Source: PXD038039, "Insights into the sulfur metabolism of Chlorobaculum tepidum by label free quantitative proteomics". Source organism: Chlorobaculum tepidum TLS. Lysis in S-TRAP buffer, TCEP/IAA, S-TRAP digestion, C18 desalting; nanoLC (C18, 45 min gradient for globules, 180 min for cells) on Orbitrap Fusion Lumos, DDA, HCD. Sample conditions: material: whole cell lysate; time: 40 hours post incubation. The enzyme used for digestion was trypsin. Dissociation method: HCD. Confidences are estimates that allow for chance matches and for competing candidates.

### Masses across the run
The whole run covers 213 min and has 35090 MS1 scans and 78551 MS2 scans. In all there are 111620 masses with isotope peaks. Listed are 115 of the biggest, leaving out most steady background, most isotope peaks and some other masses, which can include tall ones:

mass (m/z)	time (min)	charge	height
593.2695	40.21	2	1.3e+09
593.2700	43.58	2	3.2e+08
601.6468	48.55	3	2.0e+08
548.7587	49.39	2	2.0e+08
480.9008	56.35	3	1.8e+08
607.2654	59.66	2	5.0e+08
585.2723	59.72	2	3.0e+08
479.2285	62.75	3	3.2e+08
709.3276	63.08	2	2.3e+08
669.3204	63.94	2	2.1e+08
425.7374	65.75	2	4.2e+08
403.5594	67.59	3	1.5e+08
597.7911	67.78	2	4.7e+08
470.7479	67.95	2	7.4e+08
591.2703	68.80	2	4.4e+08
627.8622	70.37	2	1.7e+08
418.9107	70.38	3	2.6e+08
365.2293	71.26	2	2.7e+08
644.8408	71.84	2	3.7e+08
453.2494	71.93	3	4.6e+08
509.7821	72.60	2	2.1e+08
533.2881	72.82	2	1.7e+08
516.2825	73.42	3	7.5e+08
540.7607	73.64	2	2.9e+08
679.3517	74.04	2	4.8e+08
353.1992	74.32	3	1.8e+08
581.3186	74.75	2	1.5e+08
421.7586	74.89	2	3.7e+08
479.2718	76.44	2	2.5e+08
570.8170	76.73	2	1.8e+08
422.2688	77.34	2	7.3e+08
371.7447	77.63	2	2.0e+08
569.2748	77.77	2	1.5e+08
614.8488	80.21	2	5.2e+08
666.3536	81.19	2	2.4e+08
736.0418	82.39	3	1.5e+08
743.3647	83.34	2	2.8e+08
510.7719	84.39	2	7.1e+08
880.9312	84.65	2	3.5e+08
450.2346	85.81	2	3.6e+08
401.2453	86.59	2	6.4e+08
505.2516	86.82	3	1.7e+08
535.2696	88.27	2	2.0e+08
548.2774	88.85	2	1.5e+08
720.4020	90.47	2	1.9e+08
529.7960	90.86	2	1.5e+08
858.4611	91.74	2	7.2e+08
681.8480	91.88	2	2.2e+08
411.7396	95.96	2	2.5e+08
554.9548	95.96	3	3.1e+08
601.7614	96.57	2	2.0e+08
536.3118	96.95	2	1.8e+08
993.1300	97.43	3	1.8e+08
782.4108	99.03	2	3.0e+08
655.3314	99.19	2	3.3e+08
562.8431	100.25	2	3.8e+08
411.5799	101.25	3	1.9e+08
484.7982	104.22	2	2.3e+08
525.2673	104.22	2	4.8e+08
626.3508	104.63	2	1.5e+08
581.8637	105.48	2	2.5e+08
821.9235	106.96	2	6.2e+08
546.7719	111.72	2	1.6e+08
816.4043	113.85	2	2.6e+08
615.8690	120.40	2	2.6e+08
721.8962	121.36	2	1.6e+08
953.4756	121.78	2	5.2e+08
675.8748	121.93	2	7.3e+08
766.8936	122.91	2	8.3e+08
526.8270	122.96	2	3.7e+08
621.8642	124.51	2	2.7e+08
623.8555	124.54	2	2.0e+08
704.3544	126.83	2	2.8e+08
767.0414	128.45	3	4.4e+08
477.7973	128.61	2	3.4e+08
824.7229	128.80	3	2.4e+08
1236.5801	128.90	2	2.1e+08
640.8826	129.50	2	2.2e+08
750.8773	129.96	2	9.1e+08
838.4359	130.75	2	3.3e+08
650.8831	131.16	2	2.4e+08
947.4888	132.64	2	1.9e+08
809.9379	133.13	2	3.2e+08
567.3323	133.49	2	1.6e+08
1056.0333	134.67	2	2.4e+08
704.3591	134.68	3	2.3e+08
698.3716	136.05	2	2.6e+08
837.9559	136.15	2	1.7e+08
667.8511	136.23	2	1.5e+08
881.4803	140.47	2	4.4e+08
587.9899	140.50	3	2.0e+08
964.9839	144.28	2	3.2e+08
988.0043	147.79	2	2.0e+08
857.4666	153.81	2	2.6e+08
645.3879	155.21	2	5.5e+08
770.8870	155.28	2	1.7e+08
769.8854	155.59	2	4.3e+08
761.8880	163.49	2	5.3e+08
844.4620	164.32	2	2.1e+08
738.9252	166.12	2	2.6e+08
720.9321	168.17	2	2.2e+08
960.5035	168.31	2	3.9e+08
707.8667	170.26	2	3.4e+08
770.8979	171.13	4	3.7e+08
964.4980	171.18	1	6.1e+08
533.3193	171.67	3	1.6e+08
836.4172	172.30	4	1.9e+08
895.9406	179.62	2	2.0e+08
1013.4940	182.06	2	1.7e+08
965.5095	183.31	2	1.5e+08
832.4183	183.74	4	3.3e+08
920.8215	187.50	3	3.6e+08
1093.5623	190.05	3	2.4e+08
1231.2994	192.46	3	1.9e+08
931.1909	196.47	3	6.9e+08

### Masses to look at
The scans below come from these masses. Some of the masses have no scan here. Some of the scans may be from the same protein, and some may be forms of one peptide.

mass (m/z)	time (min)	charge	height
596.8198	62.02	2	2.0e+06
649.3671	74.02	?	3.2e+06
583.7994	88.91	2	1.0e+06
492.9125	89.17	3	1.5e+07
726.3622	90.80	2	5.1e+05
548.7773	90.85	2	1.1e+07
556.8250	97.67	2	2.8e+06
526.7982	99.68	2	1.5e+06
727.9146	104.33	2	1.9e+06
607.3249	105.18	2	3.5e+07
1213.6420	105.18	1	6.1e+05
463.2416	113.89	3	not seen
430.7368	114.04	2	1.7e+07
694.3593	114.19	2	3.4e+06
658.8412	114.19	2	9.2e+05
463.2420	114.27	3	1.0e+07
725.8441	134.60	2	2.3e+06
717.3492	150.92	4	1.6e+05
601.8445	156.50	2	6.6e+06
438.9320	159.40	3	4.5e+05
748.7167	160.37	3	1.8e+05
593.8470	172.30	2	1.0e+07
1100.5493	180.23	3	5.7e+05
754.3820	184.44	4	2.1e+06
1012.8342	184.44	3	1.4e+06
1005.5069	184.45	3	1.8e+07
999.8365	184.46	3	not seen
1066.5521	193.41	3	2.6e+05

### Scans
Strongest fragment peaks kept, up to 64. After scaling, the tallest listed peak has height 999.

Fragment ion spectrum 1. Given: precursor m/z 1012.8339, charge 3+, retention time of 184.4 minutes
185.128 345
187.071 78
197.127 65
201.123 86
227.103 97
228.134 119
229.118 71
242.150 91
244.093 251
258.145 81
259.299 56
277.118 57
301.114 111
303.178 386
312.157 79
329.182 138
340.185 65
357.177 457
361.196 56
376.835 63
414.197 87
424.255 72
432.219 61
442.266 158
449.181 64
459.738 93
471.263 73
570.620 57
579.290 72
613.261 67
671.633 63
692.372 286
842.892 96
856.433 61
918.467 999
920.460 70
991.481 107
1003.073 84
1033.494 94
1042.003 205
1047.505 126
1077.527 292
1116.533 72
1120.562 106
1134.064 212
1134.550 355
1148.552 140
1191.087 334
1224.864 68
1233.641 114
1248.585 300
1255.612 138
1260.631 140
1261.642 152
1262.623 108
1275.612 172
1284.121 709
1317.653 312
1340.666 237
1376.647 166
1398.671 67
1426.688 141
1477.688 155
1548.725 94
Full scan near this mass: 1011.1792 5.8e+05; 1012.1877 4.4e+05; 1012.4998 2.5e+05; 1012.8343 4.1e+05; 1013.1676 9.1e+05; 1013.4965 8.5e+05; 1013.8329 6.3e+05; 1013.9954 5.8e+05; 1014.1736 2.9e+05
Peak annotations: nothing assigned
ID: none found

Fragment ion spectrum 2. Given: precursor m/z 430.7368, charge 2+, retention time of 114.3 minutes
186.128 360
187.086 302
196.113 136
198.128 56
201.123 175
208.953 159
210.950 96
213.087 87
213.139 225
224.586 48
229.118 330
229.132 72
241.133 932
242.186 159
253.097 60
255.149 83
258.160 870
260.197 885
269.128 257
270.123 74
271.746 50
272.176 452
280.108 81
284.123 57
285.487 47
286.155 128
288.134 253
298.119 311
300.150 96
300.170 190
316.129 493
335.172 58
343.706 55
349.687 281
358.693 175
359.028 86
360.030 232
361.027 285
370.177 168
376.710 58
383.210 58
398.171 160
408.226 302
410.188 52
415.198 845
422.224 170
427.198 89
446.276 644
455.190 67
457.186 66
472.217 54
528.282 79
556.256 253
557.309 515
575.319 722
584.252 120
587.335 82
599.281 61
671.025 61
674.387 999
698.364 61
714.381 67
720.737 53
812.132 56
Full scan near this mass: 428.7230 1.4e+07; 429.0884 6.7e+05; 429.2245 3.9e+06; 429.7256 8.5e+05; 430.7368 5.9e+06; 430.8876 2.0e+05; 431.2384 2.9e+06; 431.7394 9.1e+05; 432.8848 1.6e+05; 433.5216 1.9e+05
Peak annotations: nothing assigned
ID: not identified

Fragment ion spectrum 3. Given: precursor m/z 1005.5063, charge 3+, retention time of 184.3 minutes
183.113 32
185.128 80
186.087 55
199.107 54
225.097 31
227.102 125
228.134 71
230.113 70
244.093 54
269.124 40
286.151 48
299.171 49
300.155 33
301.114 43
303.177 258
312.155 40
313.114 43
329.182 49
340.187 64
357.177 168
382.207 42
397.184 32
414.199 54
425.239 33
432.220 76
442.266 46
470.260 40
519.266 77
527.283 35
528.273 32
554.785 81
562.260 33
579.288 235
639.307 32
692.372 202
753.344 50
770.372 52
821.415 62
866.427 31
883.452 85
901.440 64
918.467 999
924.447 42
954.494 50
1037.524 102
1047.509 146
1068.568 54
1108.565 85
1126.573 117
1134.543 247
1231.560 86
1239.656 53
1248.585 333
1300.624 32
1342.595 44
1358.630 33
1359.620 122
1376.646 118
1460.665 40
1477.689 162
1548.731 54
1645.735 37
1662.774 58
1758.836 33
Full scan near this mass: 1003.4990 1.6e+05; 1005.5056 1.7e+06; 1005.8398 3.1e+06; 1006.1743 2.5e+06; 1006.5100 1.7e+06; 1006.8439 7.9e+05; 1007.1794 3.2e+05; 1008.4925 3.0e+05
Peak annotations:
m/z 185.128: b2
m/z 186.087: internal NA
m/z 199.107: internal EP-CO
m/z 227.102: internal EP
m/z 228.134: internal NL
m/z 230.113: internal TQ
m/z 244.093: internal EN
m/z 286.151: y2-NH3
m/z 299.171: internal NLA
m/z 300.155: internal IGE
m/z 301.114: internal GEN
m/z 303.177: y2
m/z 329.182: a4
m/z 340.187: internal PEI
m/z 357.177: b4
m/z 414.199: internal IGEN
m/z 432.220: y3
m/z 442.266: a5
m/z 470.260: b5
m/z 527.283: b6
m/z 562.260: y4-NH3
m/z 579.288: y4
m/z 692.372: y5
m/z 753.344: b8-NH3
m/z 770.372: b8
m/z 821.415: y6
m/z 866.427: b9-NH3
m/z 883.452: b9
m/z 901.440: y7-NH3
m/z 918.467: y7
m/z 954.494: b10
m/z 1037.524: b11-H2O
m/z 1047.509: y8
m/z 1108.565: b12-H2O
m/z 1126.573: b12
m/z 1134.543: y9
m/z 1231.560: y10-NH3
m/z 1239.656: b13
m/z 1248.585: y10
m/z 1358.630: y11-H2O
m/z 1359.620: y11-NH3
m/z 1376.646: y11
m/z 1460.665: y12-NH3
m/z 1477.689: y12
m/z 1548.731: y13
m/z 1645.735: y14-NH3
m/z 1662.774: y14
m/z 1758.836: y15-NH3
ID: LAGDIGENLATAILNATQNSEPEIFEQR
How sure: firm, 99%
Lower-ranked matches: nothing close
Source protein: Pyruvate flavodoxin/ferrodoxin oxidoreductase (nifJ, Q8KC02)

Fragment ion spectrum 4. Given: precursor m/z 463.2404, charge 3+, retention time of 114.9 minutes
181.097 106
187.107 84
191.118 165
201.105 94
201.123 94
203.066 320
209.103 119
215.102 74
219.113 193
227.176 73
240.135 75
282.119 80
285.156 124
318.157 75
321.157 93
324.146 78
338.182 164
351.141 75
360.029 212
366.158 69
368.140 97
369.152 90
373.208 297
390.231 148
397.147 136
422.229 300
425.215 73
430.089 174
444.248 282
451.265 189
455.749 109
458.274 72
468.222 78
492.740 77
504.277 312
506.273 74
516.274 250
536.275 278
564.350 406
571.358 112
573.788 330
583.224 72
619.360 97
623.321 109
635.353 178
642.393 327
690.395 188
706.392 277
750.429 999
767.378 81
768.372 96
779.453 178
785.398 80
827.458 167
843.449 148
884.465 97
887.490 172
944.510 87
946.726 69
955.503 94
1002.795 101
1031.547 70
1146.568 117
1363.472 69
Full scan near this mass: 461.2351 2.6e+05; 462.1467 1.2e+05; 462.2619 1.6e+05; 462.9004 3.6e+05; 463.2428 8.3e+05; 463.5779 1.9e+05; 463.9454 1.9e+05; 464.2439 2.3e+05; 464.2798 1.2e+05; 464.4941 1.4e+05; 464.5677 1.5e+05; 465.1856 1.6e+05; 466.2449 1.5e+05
Peak annotations:
m/z 282.119: internal SGH
m/z 321.157: y2-NH3
m/z 338.182: y2
m/z 397.147: internal DSGH
m/z 444.248: y6^2
m/z 451.265: y3
m/z 516.274: y8^2
m/z 564.350: y4
m/z 573.788: y9^2
m/z 623.321: y10^2
m/z 750.429: y5
m/z 887.490: y6
m/z 944.510: y7
m/z 1031.547: y8
m/z 1146.568: y9
ID: AAVDSGHWLLYR
How sure: firm, 99%
Lower-ranked matches: nothing close
Source protein: Pyruvate flavodoxin/ferrodoxin oxidoreductase (nifJ, Q8KC02)

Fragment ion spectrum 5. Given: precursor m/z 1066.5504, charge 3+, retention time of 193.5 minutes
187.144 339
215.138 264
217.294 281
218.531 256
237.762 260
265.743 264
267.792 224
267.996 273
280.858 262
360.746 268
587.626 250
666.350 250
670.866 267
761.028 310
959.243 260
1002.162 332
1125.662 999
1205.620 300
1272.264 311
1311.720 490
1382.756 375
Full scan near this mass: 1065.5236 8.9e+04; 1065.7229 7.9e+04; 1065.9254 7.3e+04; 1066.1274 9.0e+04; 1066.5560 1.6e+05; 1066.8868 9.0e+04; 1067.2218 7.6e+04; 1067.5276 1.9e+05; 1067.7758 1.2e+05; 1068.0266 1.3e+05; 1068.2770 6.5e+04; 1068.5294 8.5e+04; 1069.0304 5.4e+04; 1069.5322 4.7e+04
Peak annotations:
m/z 187.144: a2
m/z 215.138: b2
m/z 1125.662: y11
m/z 1311.720: y13
m/z 1382.756: y14
ID: TIDYGQAYTIISEVM(ox)IAGEPAALIETLAAR with an M+1 precursor
How sure: tentative, 50%
Lower-ranked matches: TIDYGQ(deam)AYTIISEVM(ox)IAGEPAALIETLAAR - speculative, 10%
Source protein: 7,8-dihydroneopterin aldolase (folB, Q8KB54), if the peptide is right

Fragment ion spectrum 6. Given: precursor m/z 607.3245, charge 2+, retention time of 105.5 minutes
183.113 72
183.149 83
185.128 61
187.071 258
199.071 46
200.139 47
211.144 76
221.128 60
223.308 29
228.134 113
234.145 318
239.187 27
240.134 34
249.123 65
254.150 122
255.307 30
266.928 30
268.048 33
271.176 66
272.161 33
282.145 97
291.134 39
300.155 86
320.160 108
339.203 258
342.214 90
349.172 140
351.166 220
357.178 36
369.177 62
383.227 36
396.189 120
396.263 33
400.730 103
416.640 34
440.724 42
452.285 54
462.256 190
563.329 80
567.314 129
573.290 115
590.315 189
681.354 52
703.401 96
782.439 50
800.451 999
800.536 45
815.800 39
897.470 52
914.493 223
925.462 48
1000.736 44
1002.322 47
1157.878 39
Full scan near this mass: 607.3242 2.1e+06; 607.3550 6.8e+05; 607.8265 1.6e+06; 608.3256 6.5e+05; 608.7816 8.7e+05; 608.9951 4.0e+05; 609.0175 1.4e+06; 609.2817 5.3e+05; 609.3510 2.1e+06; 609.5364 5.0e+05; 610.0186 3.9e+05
Peak annotations:
m/z 183.149: internal PL-CO
m/z 187.071: b2
m/z 200.139: internal LN-CO
m/z 211.144: internal PL
m/z 228.134: internal LN
m/z 234.145: y2
m/z 272.161: a3
m/z 282.145: b3-H2O
m/z 300.155: b3
m/z 339.203: internal PLQ
m/z 349.172: y3
m/z 357.178: internal QLD
m/z 396.189: b4-H2O
m/z 400.730: y7^2
m/z 452.285: internal PLQL
m/z 462.256: y4
m/z 567.314: internal PLQLD
m/z 573.290: y5-NH3
m/z 590.315: y5
m/z 703.401: y6
m/z 782.439: y7-H2O
m/z 800.451: y7
m/z 897.470: y8-NH3
m/z 914.493: y8
ID: EGLNPLQLDSK
How sure: firm, 99%
Lower-ranked matches: nothing close
Source protein: Pyruvate flavodoxin/ferrodoxin oxidoreductase (nifJ, Q8KC02)

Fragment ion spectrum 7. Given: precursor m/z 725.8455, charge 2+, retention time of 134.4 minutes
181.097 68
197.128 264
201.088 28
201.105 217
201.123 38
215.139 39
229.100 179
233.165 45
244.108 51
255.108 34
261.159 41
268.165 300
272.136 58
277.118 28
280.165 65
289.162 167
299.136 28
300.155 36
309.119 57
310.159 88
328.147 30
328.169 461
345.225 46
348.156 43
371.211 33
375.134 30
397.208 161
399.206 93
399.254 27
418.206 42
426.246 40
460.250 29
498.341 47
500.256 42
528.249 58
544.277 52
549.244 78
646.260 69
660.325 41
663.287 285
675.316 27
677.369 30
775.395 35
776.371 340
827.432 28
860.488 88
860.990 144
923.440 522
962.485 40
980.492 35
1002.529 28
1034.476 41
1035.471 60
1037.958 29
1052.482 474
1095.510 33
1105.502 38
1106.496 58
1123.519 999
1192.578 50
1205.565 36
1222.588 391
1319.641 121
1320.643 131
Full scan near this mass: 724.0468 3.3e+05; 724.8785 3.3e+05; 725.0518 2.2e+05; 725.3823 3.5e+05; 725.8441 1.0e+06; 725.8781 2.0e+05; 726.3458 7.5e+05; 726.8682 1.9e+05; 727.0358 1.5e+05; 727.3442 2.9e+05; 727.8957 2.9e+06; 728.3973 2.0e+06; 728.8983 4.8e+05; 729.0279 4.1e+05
Peak annotations:
m/z 197.128: internal PV
m/z 201.088: internal AE
m/z 201.105: a2
m/z 229.100: b2
m/z 233.165: internal FL-CO
m/z 261.159: internal FL
m/z 268.165: internal PVA
m/z 272.136: y2-NH3
m/z 277.118: internal EF
m/z 289.162: y2
m/z 300.155: internal VAE
m/z 310.159: b3-H2O
m/z 328.169: b3
m/z 348.156: internal AEF
m/z 371.211: a4
m/z 375.134: internal NME
m/z 397.208: internal PVAE
m/z 399.206: b4
m/z 418.206: y3
m/z 500.256: a5
m/z 528.249: b5
m/z 544.277: internal PVAEF
m/z 549.244: y4
m/z 646.260: y5-NH3
m/z 660.325: y11^2
m/z 663.287: y5
m/z 675.316: b6
m/z 776.371: y6
m/z 923.440: y7
m/z 1034.476: y8-H2O
m/z 1052.482: y8
m/z 1105.502: y9-H2O
m/z 1106.496: y9-NH3
m/z 1123.519: y9
m/z 1205.565: y10-NH3
m/z 1222.588: y10
m/z 1319.641: y11
m/z 1320.643: y11 M+1
ID: MPVAEFLNMENR
How sure: firm, 99%
Lower-ranked matches: nothing close
Source protein: Pyruvate flavodoxin/ferrodoxin oxidoreductase (nifJ, Q8KC02)

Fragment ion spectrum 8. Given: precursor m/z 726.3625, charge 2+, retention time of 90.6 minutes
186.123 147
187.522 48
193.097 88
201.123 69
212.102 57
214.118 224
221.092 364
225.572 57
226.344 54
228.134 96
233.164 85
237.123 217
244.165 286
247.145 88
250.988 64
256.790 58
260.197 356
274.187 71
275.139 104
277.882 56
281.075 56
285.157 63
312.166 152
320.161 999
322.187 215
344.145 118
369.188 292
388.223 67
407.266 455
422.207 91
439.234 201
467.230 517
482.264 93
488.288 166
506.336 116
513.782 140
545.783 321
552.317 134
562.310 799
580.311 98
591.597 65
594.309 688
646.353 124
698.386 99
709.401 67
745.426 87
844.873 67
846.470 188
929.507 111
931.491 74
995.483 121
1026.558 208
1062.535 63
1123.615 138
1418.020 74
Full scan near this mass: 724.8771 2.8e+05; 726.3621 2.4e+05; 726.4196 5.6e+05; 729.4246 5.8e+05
Peak annotations:
m/z 237.123: a2
m/z 513.782: y10-CH4SO^2
m/z 545.783: y10^2
m/z 562.310: y11-CH4SO^2
m/z 594.309: y11^2
m/z 646.353: y6
m/z 745.426: y7
m/z 846.470: y8
m/z 929.507: y9-CH4SO
m/z 1026.558: y10-CH4SO
m/z 1123.615: y11-CH4SO
ID: TYPPM(ox)TVSELAAR
How sure: good, 90%
Lower-ranked matches: nothing close
Source protein: site-specific DNA-methyltransferase (adenine-specific) (CT1159, Q8KD95)

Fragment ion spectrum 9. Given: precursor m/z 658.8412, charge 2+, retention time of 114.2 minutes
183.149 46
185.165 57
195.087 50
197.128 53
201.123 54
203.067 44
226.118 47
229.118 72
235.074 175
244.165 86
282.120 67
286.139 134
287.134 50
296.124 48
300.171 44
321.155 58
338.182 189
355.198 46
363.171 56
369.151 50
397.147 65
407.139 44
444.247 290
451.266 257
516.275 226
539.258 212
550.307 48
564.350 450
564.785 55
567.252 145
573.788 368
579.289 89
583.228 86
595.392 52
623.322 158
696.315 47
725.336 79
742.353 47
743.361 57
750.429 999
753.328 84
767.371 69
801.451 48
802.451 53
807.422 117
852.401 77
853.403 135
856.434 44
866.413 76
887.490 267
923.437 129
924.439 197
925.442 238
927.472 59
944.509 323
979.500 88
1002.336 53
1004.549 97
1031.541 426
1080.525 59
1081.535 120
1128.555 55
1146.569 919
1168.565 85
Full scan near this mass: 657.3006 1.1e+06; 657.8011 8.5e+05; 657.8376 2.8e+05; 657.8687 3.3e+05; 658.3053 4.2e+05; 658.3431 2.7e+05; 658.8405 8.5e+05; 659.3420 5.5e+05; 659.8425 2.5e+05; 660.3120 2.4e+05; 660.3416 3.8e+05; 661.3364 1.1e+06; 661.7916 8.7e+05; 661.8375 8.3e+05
Against scan 4, this peptide measures about 71.03 Da lighter. The peaks in common include that scan's y6, y6^2, y7, y8, y8^2, y9, y9^2 and y10^2.
Peak annotations:
m/z 195.087: internal GH
m/z 203.067: internal DS
m/z 282.120: internal SGH
m/z 286.139: b3
m/z 300.171: internal WL
m/z 321.155: y2-NH3
m/z 338.182: y2
m/z 397.147: internal DSGH
m/z 444.247: y6^2
m/z 451.266: y3
m/z 516.275: y8^2
m/z 539.258: a6
m/z 564.350: y4
m/z 564.785: y9-H2O^2
m/z 567.252: b6
m/z 573.788: y9^2
m/z 623.322: y10^2
m/z 725.336: a7
m/z 750.429: y5
m/z 753.328: b7
m/z 866.413: b8
m/z 887.490: y6
m/z 944.509: y7
m/z 979.500: b9
m/z 1031.541: y8
m/z 1128.555: y9-H2O
m/z 1146.569: y9
ID: AVDSGHWLLYR
How sure: firm, 99%
Lower-ranked matches: nothing close
Source protein: Pyruvate flavodoxin/ferrodoxin oxidoreductase (nifJ, Q8KC02)

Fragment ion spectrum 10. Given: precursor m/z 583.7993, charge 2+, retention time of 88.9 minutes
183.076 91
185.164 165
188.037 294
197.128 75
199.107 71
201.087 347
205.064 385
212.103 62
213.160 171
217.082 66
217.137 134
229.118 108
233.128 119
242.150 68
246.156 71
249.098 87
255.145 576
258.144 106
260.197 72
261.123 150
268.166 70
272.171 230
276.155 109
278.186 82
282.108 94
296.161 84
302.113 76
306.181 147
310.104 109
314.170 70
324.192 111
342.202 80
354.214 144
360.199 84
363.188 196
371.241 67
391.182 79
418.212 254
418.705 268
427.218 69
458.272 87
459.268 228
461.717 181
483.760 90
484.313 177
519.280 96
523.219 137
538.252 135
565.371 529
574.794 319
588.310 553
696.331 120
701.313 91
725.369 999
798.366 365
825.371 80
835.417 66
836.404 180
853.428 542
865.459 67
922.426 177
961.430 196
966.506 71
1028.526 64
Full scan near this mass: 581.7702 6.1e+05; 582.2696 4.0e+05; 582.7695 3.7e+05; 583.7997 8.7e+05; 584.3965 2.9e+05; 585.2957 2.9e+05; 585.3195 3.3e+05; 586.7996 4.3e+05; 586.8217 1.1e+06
Peak annotations:
m/z 183.076: b2-H2O
m/z 201.087: b2
m/z 229.118: internal EV
m/z 242.150: internal IQ
m/z 246.156: y2
m/z 296.161: b3-H2O
m/z 314.170: b3
m/z 360.199: y3
m/z 363.188: y6^2
m/z 418.212: y7-H2O^2
m/z 418.705: y7-NH3^2
m/z 427.218: y7^2
m/z 459.268: y4
m/z 483.760: y8^2
m/z 519.280: y9^2
m/z 574.794: precursor-H2O^2
m/z 588.310: y5
m/z 725.369: y6
m/z 835.417: y7-H2O
m/z 836.404: y7-NH3
m/z 853.428: y7
m/z 966.506: y8
ID: EAIQHEVNAR
How sure: firm, 99%
Lower-ranked matches: nothing close
Source protein: Pyruvate flavodoxin/ferrodoxin oxidoreductase (nifJ, Q8KC02)

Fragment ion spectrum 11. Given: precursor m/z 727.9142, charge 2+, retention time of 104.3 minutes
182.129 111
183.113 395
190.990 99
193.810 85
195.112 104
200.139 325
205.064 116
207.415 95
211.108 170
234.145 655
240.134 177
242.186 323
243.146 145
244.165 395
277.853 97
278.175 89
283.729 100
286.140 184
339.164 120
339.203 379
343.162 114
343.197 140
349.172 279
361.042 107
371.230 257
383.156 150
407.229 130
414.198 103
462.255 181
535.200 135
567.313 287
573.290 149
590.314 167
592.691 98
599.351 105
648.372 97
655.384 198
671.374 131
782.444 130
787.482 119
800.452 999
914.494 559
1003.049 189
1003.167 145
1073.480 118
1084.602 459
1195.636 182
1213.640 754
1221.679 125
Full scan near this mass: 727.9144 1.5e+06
Relative to scan 6, the neutral mass is about 241.18 Da heavier. Shared peaks include scan 6's y2, y3, y4, y5, y7 and y8.
Peak annotations:
m/z 234.145: y2
m/z 242.186: b2
m/z 339.203: internal PLQ
m/z 343.197: y6-H2O^2
m/z 349.172: y3
m/z 371.230: b3
m/z 414.198: internal EGLN
m/z 462.255: y4
m/z 567.313: internal PLQLD
m/z 573.290: y5-NH3
m/z 590.314: y5
m/z 655.384: b6
m/z 671.374: y12^2
m/z 782.444: y7-H2O
m/z 800.452: y7
m/z 914.494: y8
m/z 1084.602: y10
m/z 1195.636: y11-H2O
m/z 1213.640: y11
m/z 1221.679: b11
ID: LKEGLNPLQLDSK
How sure: firm, 99%
Lower-ranked matches: nothing close
Source protein: Pyruvate flavodoxin/ferrodoxin oxidoreductase (nifJ, Q8KC02)

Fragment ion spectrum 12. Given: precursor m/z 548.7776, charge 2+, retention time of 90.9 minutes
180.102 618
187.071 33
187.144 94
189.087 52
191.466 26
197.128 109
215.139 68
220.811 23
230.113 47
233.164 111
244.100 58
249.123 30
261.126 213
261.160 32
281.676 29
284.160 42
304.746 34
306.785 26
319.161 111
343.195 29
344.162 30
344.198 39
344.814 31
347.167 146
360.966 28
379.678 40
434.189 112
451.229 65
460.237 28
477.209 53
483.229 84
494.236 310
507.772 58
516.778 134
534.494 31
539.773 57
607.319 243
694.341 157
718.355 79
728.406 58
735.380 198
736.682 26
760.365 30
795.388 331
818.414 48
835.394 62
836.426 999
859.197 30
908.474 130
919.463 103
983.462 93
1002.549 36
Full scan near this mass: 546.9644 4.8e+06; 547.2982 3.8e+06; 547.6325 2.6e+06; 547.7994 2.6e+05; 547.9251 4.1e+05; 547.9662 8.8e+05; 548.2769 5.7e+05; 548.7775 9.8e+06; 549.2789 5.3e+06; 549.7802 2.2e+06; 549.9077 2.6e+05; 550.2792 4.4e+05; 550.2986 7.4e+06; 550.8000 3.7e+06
Peak annotations:
m/z 197.128: b2-CH4SO
m/z 230.113: internal TQ
m/z 233.164: internal LF-CO
m/z 261.126: b2
m/z 261.160: internal LF
m/z 343.195: internal TQL
m/z 344.162: b3-H2O
m/z 347.167: y3
m/z 477.209: y4-NH3
m/z 483.229: y8-H2O^2
m/z 494.236: y4
m/z 516.778: precursor-CH4SO^2
m/z 539.773: precursor-H2O^2
m/z 607.319: y5
m/z 718.355: y6-NH3
m/z 735.380: y6
m/z 818.414: y7-H2O
m/z 836.426: y7
m/z 919.463: y8-CH4SO
m/z 983.462: y8
ID: LM(ox)TQLFGDR
How sure: firm, 99%
Lower-ranked matches: nothing close
Source protein: Pyruvate flavodoxin/ferrodoxin oxidoreductase (nifJ, Q8KC02)

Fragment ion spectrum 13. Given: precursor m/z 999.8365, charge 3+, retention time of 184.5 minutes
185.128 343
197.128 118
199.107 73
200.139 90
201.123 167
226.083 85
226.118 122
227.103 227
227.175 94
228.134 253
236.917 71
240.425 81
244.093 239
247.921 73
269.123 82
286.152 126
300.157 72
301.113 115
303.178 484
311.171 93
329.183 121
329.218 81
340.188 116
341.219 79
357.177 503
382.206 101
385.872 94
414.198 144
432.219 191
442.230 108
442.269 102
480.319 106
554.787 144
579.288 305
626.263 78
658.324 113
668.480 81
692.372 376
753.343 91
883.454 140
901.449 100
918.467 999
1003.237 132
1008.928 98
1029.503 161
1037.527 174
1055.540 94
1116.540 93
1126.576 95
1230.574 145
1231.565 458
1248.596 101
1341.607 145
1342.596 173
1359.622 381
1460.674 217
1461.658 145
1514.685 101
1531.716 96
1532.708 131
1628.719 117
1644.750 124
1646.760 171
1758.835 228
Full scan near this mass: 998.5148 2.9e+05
Peak annotations:
m/z 185.128: b2
m/z 199.107: internal EP-CO
m/z 200.139: internal NL-CO
m/z 226.083: internal QN(-nh3)
m/z 227.103: internal EP
m/z 227.175: internal IL
m/z 228.134: internal NL
m/z 244.093: internal EN
m/z 286.152: y2-NH3
m/z 300.157: internal IGE
m/z 301.113: internal GEN
m/z 303.178: y2
m/z 329.183: a4
m/z 340.188: internal PEI
m/z 341.219: internal ILN
m/z 357.177: b4
m/z 414.198: internal IGEN
m/z 432.219: y3
m/z 579.288: y4
m/z 692.372: y5
m/z 753.343: b8-NH3
m/z 883.454: b9
m/z 901.449: y7-NH3
m/z 918.467: y7
m/z 1029.503: y8-H2O
m/z 1037.527: b11-H2O
m/z 1055.540: b11
m/z 1116.540: y9-H2O
m/z 1126.576: b12
m/z 1231.565: y10
m/z 1341.607: y11-H2O
m/z 1342.596: y11-NH3
m/z 1359.622: y11
m/z 1460.674: y12
m/z 1514.685: y13-NH3
m/z 1531.716: y13
m/z 1532.708: y13 M+1
m/z 1628.719: y14-NH3
m/z 1758.835: y15
ID: LAGDIGENLATAILNATQN(-nh3)SEPEIFEQR
How sure: speculative, 35%
Lower-ranked matches: nothing close
Source protein: Pyruvate flavodoxin/ferrodoxin oxidoreductase (nifJ, Q8KC02), if the peptide is right

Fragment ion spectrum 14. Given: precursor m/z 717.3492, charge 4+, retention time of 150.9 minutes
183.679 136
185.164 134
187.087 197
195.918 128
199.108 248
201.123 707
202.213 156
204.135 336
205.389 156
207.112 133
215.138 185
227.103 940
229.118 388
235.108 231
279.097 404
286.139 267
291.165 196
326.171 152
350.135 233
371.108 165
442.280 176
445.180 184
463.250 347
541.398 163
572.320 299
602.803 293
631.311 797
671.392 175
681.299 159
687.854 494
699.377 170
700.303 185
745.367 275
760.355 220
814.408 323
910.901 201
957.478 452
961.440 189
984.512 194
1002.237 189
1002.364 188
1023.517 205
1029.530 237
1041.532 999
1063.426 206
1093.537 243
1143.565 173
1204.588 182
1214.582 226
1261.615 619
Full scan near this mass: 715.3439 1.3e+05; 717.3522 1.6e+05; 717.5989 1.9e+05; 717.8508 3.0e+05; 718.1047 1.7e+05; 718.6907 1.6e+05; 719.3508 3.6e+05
Peak annotations:
m/z 199.108: b2-NH3
m/z 201.123: internal VT
m/z 204.135: y2
m/z 207.112: internal AY-CO
m/z 229.118: internal DI
m/z 235.108: internal AY
m/z 279.097: internal YD
m/z 286.139: internal DIG
m/z 291.165: y3
m/z 350.135: internal AYD
m/z 463.250: y5
m/z 572.320: b5
m/z 602.803: y12^2
m/z 631.311: y13^2
m/z 671.392: b6
m/z 687.854: y14^2
m/z 699.377: y7
m/z 745.367: y15^2
m/z 814.408: y8
m/z 957.478: b10
m/z 961.440: b19-H2O^2
m/z 984.512: y10
m/z 1023.517: y11-H2O
m/z 1041.532: y11
m/z 1143.565: b11
m/z 1204.588: y12
m/z 1214.582: b12
m/z 1261.615: y13
ID: KSVWAVGGDGWAYDIGYGGLDHVTASGK
How sure: firm, 99%
Lower-ranked matches: nothing close
Source protein: Pyruvate flavodoxin/ferrodoxin oxidoreductase (nifJ, Q8KC02)

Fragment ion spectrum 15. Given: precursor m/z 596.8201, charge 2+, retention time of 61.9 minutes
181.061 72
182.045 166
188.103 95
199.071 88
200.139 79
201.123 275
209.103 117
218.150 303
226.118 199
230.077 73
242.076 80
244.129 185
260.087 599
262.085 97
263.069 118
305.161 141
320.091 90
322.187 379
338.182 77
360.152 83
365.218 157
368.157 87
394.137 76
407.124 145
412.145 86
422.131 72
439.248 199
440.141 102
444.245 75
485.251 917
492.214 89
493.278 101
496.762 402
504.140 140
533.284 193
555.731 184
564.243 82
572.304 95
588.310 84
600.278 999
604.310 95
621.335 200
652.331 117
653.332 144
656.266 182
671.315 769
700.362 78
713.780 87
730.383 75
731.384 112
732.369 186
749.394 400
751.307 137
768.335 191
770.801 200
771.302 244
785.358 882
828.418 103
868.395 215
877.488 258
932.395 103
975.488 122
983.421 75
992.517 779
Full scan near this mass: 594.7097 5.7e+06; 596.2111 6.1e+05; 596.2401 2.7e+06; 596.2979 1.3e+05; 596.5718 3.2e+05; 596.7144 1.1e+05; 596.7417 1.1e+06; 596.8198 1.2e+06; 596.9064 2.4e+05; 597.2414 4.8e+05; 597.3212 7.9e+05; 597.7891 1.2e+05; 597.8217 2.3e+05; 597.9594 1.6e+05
Peak annotations:
m/z 200.139: y2-H2O
m/z 201.123: b2
m/z 218.150: y2
m/z 365.218: y3
m/z 439.248: y7^2
m/z 444.245: b4
m/z 493.278: y4
m/z 496.762: y8^2
m/z 572.304: b5
m/z 588.310: precursor-NH3^2
m/z 604.310: y5-NH3
m/z 621.335: y5
m/z 700.362: b6
m/z 732.369: y6-NH3
m/z 749.394: y6
m/z 828.418: b7
m/z 877.488: y7
m/z 975.488: b8
m/z 992.517: y8
ID: SIDKQQQFAK
How sure: firm, 99%
Lower-ranked matches: nothing close
Source protein: Pyruvate flavodoxin/ferrodoxin oxidoreductase (nifJ, Q8KC02)

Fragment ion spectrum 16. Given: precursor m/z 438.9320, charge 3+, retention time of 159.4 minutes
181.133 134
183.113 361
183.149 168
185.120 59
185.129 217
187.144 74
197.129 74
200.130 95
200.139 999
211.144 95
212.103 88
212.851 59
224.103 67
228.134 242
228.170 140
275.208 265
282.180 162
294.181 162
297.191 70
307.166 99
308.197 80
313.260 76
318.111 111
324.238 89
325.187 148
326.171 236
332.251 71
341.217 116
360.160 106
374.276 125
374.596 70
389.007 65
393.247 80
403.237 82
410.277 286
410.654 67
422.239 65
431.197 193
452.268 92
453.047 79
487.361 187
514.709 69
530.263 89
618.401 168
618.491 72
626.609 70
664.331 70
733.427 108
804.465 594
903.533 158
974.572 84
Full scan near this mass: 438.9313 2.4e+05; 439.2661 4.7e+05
Peak annotations:
m/z 185.129: internal LA
m/z 200.139: a2
m/z 228.134: b2
m/z 228.170: internal VK
m/z 275.208: y2
m/z 318.111: internal ADM
m/z 341.217: b3
m/z 360.160: internal DML
m/z 374.276: y3
m/z 431.197: internal ADML
m/z 452.268: y8^2
m/z 487.361: y4
m/z 618.401: y5
m/z 733.427: y6
m/z 804.465: y7
m/z 903.533: y8
m/z 974.572: y9
ID: NLLAVADMLVKK
How sure: firm, 99%
Lower-ranked matches: nothing close
Source protein: Pyruvate flavodoxin/ferrodoxin oxidoreductase (nifJ, Q8KC02)

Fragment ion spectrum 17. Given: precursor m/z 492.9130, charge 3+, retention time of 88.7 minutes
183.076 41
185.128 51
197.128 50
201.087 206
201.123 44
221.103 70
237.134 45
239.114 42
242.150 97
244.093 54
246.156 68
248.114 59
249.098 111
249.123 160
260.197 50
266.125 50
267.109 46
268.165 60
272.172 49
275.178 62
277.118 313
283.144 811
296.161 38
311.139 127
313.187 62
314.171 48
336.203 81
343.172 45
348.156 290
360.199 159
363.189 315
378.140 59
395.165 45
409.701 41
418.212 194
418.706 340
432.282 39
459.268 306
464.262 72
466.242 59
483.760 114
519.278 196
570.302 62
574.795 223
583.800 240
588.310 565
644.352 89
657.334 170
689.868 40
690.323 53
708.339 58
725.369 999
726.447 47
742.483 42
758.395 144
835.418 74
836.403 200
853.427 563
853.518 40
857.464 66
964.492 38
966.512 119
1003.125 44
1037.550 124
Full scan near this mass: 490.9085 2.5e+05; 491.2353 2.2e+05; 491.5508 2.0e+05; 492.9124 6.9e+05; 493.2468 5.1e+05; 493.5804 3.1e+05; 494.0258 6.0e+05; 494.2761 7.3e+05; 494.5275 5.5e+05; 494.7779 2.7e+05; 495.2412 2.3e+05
Against scan 10, the neutral mass is about 310.13 Da heavier. Shared peaks include scan 10's y4, y5, y6, y6^2, y7, y8, y8^2 and y9^2.
Peak annotations:
m/z 183.076: internal EA-H2O
m/z 185.128: internal AI
m/z 201.087: internal EA
m/z 239.114: internal HE-CO
m/z 242.150: internal IQ
m/z 246.156: y2
m/z 249.098: internal HE-H2O
m/z 249.123: internal FE-CO
m/z 266.125: internal QH
m/z 267.109: internal HE
m/z 277.118: internal FE
m/z 283.144: a2
m/z 296.161: internal EAI-H2O
m/z 311.139: b2
m/z 313.187: internal AIQ
m/z 314.171: internal EAI
m/z 343.172: y3-NH3
m/z 348.156: internal FEA
m/z 360.199: y3
m/z 363.189: y6^2
m/z 395.165: internal QHE
m/z 418.212: y7-H2O^2
m/z 418.706: y7-NH3^2
m/z 459.268: y4
m/z 483.760: y8^2
m/z 519.278: y9^2
m/z 570.302: y5-H2O
m/z 574.795: y10-H2O^2
m/z 583.800: y10^2
m/z 588.310: y5
m/z 657.334: y11^2
m/z 708.339: y6-NH3
m/z 725.369: y6
m/z 835.418: y7-H2O
m/z 836.403: y7-NH3
m/z 853.427: y7
m/z 966.512: y8
m/z 1037.550: y9
ID: YFEAIQHEVNAR
How sure: firm, 99%
Lower-ranked matches: nothing close
Source protein: Pyruvate flavodoxin/ferrodoxin oxidoreductase (nifJ, Q8KC02)

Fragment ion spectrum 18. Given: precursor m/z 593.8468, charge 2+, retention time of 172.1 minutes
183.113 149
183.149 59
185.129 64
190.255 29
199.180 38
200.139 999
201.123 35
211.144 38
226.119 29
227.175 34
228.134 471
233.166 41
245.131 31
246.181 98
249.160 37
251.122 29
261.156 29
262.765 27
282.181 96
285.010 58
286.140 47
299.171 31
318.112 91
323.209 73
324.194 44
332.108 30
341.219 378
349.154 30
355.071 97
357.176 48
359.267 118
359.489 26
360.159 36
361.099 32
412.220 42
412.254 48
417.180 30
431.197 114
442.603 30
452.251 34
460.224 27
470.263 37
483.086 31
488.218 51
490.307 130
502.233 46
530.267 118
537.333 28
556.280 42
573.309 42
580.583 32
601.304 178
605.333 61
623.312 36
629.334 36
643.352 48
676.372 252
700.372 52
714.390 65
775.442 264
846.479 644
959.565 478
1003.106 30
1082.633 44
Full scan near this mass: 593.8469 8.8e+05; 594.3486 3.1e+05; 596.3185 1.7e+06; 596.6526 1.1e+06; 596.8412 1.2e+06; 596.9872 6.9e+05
Compared with scan 16, this peptide measures about 128.10 Da lighter. Recurring here: scan 16's b2 and b3. Moved by the same mass: scan 16's y3 to 246.181 (y2 here), y4 to 359.267 (y3 here), y5 to 490.307 (y4 here), y6 to 605.333 (y5 here), y7 to 676.372 (y6 here).
Peak annotations:
m/z 185.129: internal LA
m/z 199.180: internal LL-CO
m/z 200.139: a2
m/z 227.175: internal LL
m/z 228.134: b2
m/z 245.131: internal ML
m/z 246.181: y2
m/z 286.140: internal VAD
m/z 318.112: internal ADM
m/z 323.209: b3-H2O
m/z 324.194: b3-NH3
m/z 341.219: b3
m/z 357.176: internal AVAD
m/z 359.267: y3
m/z 360.159: internal DML
m/z 412.254: b4
m/z 417.180: internal VADM
m/z 431.197: internal ADML
m/z 490.307: y4
m/z 605.333: y5
m/z 676.372: y6
m/z 775.442: y7
m/z 846.479: y8
m/z 959.565: y9
ID: NLLAVADMLVK
How sure: firm, 99%
Lower-ranked matches: nothing close
Source protein: Pyruvate flavodoxin/ferrodoxin oxidoreductase (nifJ, Q8KC02)

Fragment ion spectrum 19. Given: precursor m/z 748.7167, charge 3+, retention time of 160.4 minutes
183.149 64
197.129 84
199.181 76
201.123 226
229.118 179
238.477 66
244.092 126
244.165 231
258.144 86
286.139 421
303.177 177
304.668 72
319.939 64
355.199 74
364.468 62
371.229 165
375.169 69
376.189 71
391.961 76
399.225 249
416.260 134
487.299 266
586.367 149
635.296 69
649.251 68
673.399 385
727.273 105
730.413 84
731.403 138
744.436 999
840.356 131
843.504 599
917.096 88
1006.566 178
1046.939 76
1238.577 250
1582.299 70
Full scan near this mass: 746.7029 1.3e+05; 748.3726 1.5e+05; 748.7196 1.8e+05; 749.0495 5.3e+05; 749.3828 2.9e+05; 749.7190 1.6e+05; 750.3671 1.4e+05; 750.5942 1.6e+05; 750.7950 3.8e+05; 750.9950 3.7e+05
Peak annotations:
m/z 201.123: a2
m/z 229.118: b2
m/z 258.144: a3
m/z 286.139: b3
m/z 303.177: y3
m/z 371.229: a4
m/z 399.225: b4
m/z 416.260: y4
m/z 487.299: y5
m/z 586.367: y6
m/z 673.399: y7
m/z 744.436: y8
m/z 843.504: y9
m/z 1006.566: y10
m/z 1238.577: b12
ID: DLGLISM(ox)SYGNAYVASVALGAR
How sure: firm, 99%
Lower-ranked matches: nothing close
Source protein: Pyruvate flavodoxin/ferrodoxin oxidoreductase (nifJ, Q8KC02)

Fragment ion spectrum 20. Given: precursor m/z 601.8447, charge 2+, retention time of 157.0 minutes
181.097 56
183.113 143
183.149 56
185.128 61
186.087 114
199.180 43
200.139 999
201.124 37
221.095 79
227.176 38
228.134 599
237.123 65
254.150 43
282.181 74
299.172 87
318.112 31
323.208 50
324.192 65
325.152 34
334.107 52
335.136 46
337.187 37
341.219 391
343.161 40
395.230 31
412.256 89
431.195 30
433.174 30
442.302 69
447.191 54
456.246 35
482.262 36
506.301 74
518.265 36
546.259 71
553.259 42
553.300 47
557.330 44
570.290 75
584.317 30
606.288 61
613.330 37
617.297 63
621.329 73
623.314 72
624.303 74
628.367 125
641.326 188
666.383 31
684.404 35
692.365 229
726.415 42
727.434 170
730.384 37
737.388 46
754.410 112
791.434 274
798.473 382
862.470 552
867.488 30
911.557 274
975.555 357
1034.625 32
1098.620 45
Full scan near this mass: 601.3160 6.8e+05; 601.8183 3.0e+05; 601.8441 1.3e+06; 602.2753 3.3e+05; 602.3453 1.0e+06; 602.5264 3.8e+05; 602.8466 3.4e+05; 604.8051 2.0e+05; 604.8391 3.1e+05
Against scan 18, this peptide measures about 16.00 Da heavier. Shared peaks include scan 18's b2, b3 and b4. Moved by the same mass: that scan's y4 to 506.301, y5 to 621.329, y6 to 692.365, y7 to 791.434, y8 to 862.470.
Peak annotations:
m/z 185.128: internal LA
m/z 199.180: internal LL-CO
m/z 200.139: a2
m/z 227.176: internal LL
m/z 228.134: b2
m/z 323.208: b3-H2O
m/z 324.192: b3-NH3
m/z 334.107: internal ADM(ox)
m/z 341.219: b3
m/z 395.230: b4-NH3
m/z 412.256: b4
m/z 433.174: internal VADM(ox)
m/z 442.302: y4-CH4SO
m/z 447.191: internal ADM(ox)L
m/z 506.301: y4
m/z 557.330: y5-CH4SO
m/z 621.329: y5
m/z 628.367: y6-CH4SO
m/z 692.365: y6
m/z 727.434: y7-CH4SO
m/z 791.434: y7
m/z 798.473: y8-CH4SO
m/z 862.470: y8
m/z 911.557: y9-CH4SO
m/z 975.555: y9
ID: NLLAVADM(ox)LVK
How sure: firm, 99%
Lower-ranked matches: nothing close
Source protein: Pyruvate flavodoxin/ferrodoxin oxidoreductase (nifJ, Q8KC02)

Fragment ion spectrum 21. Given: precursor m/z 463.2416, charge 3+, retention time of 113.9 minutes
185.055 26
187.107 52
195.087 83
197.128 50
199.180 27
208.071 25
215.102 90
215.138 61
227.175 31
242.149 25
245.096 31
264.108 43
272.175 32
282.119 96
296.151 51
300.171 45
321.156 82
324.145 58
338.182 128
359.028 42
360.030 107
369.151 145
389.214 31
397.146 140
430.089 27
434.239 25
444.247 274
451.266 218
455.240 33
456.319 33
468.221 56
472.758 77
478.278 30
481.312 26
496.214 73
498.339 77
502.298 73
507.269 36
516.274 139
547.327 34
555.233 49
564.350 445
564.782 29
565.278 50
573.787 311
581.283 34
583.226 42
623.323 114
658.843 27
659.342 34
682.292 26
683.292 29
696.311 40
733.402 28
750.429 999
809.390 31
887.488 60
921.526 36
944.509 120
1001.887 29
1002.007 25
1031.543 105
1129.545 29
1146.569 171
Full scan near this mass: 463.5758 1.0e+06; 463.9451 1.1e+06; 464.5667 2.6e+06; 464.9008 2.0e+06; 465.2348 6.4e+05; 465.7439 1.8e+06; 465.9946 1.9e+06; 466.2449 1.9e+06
Same precursor as scan 4. Recurring here: scan 4's y6, y6^2, y7, y8, y8^2, y9, y9^2 and y10^2.
Peak annotations:
m/z 187.107: internal VD-CO
m/z 195.087: internal GH
m/z 199.180: internal LL-CO
m/z 215.102: internal VD
m/z 227.175: internal LL
m/z 242.149: b3
m/z 264.108: internal SGH-H2O
m/z 272.175: internal WL-CO
m/z 282.119: internal SGH
m/z 296.151: internal HW-CO
m/z 300.171: internal WL
m/z 321.156: y2-NH3
m/z 324.145: internal HW
m/z 338.182: y2
m/z 397.146: internal DSGH
m/z 434.239: y3-NH3
m/z 444.247: y6^2
m/z 451.266: y3
m/z 472.758: y7^2
m/z 507.269: y8-H2O^2
m/z 516.274: y8^2
m/z 547.327: y4-NH3
m/z 564.350: y4
m/z 564.782: y9-H2O^2
m/z 565.278: y9-NH3^2
m/z 573.787: y9^2
m/z 623.323: y10^2
m/z 658.843: y11^2
m/z 659.342: y11^2 M+1
m/z 733.402: y5-NH3
m/z 750.429: y5
m/z 887.488: y6
m/z 944.509: y7
m/z 1031.543: y8
m/z 1129.545: y9-NH3
m/z 1146.569: y9
ID: AAVDSGHWLLYR
How sure: firm, 99%
Lower-ranked matches: nothing close
Source protein: Pyruvate flavodoxin/ferrodoxin oxidoreductase (nifJ, Q8KC02)

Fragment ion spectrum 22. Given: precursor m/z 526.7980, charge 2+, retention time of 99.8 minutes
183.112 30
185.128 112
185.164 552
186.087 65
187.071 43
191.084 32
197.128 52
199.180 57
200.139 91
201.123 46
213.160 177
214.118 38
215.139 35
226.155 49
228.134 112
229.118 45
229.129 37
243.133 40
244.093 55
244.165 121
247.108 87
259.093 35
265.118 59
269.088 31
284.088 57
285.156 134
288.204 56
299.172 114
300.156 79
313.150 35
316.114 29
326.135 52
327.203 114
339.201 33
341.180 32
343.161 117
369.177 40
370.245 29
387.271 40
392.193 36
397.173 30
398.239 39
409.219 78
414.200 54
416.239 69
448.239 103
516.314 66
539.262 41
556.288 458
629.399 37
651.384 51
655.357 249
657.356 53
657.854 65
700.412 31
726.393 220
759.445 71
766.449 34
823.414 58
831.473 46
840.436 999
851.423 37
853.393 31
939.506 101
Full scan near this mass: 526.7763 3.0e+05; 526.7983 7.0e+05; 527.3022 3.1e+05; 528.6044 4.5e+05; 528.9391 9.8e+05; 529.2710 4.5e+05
Peak annotations:
m/z 185.164: a2
m/z 186.087: internal NA
m/z 213.160: b2
m/z 214.118: internal VN
m/z 229.129: y2-NH3
m/z 285.156: internal VNA
m/z 327.203: b3
m/z 370.245: a4
m/z 392.193: y3-NH3
m/z 398.239: b4
m/z 409.219: y3
m/z 539.262: y4-NH3
m/z 556.288: y4
m/z 655.357: y5
m/z 726.393: y6
m/z 823.414: y7-NH3
m/z 840.436: y7
m/z 939.506: y8
ID: LVNAVFYAR
How sure: firm, 99%
Lower-ranked matches: nothing close
Source protein: 7,8-dihydroneopterin aldolase (folB, Q8KB54)

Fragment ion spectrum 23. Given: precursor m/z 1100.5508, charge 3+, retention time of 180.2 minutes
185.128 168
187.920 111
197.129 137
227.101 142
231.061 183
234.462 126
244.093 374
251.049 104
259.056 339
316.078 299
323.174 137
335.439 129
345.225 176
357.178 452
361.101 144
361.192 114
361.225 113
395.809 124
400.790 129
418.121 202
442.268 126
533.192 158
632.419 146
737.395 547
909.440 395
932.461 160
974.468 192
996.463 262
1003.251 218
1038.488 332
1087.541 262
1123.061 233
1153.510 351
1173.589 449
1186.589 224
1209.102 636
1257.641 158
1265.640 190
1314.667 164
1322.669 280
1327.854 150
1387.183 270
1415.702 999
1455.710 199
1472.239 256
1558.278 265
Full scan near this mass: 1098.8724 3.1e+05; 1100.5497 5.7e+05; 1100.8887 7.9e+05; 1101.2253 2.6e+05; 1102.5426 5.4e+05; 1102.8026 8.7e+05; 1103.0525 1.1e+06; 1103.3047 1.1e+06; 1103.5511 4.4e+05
Peak annotations:
m/z 185.128: b2
m/z 227.101: internal EP
m/z 244.093: internal EN
m/z 357.178: b4
m/z 974.468: y16^2
m/z 1087.541: y18^2
m/z 1123.061: y19^2
m/z 1173.589: y20^2
m/z 1186.589: y9-NH3
m/z 1209.102: y21^2
m/z 1265.640: y22^2
m/z 1322.669: y23^2
m/z 1387.183: y24^2
m/z 1415.702: y25^2
m/z 1472.239: y26^2
m/z 1558.278: y28^2
ID: LAGDIGENLATAILNATQNSEPEIFEQRER
How sure: good, 90%
Lower-ranked matches: nothing close
Source protein: Pyruvate flavodoxin/ferrodoxin oxidoreductase (nifJ, Q8KC02)

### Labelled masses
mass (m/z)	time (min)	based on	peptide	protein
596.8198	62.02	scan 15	SIDKQQQFAK	nifJ
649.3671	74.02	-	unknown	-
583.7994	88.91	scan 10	EAIQHEVNAR	nifJ
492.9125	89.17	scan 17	YFEAIQHEVNAR	nifJ
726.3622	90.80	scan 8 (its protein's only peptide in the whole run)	TYPPM(ox)TVSELAAR	site-specific DNA-methyltransferase (adenine-specific) (Q8KD95) (rests on one peptide)
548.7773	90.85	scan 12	LM(ox)TQLFGDR	nifJ
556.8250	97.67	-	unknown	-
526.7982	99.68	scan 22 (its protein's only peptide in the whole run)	LVNAVFYAR	folB (rests on one peptide)
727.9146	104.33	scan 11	LKEGLNPLQLDSK	nifJ
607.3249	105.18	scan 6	EGLNPLQLDSK	nifJ
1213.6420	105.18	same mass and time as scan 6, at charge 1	EGLNPLQLDSK	nifJ
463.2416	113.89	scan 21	AAVDSGHWLLYR	nifJ
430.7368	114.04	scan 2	unknown	-
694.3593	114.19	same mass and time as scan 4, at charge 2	AAVDSGHWLLYR	nifJ
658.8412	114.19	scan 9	AVDSGHWLLYR	nifJ
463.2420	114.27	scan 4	AAVDSGHWLLYR	nifJ
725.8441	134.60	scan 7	MPVAEFLNMENR	nifJ
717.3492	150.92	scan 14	KSVWAVGGDGWAYDIGYGGLDHVTASGK	nifJ
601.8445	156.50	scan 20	NLLAVADM(ox)LVK	nifJ
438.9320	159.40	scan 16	NLLAVADMLVKK	nifJ
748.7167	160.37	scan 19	DLGLISM(ox)SYGNAYVASVALGAR	nifJ
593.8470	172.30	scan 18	NLLAVADMLVK	nifJ
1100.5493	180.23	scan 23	LAGDIGENLATAILNATQNSEPEIFEQRER	nifJ
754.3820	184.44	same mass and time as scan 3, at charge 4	LAGDIGENLATAILNATQNSEPEIFEQR	nifJ
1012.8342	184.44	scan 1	unknown	-
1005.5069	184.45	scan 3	LAGDIGENLATAILNATQNSEPEIFEQR	nifJ
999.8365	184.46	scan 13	LAGDIGENLATAILNATQN(-nh3)SEPEIFEQR (only a guess)	nifJ, if the peptide is right
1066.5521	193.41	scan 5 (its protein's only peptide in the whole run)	TIDYGQAYTIISEVM(ox)IAGEPAALIETLAAR with an M+1 precursor (uncertain)	folB, if the peptide is right (rests on one peptide)

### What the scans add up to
- Scans 3, 4, 6, 7, 9, 10, 11, 12, 14, 15, 16, 17, 18, 19, 20, 21 and 23: 15 peptides of Pyruvate flavodoxin/ferrodoxin oxidoreductase (nifJ, Q8KC02). These scans cover residues 835-843, 894-903, 909-938, 956-994, 1036-1057, 1099-1110, 1116-1128, 1132-1143 and 1158-1169 of its 1185 residues. Scan 13 may belong here too.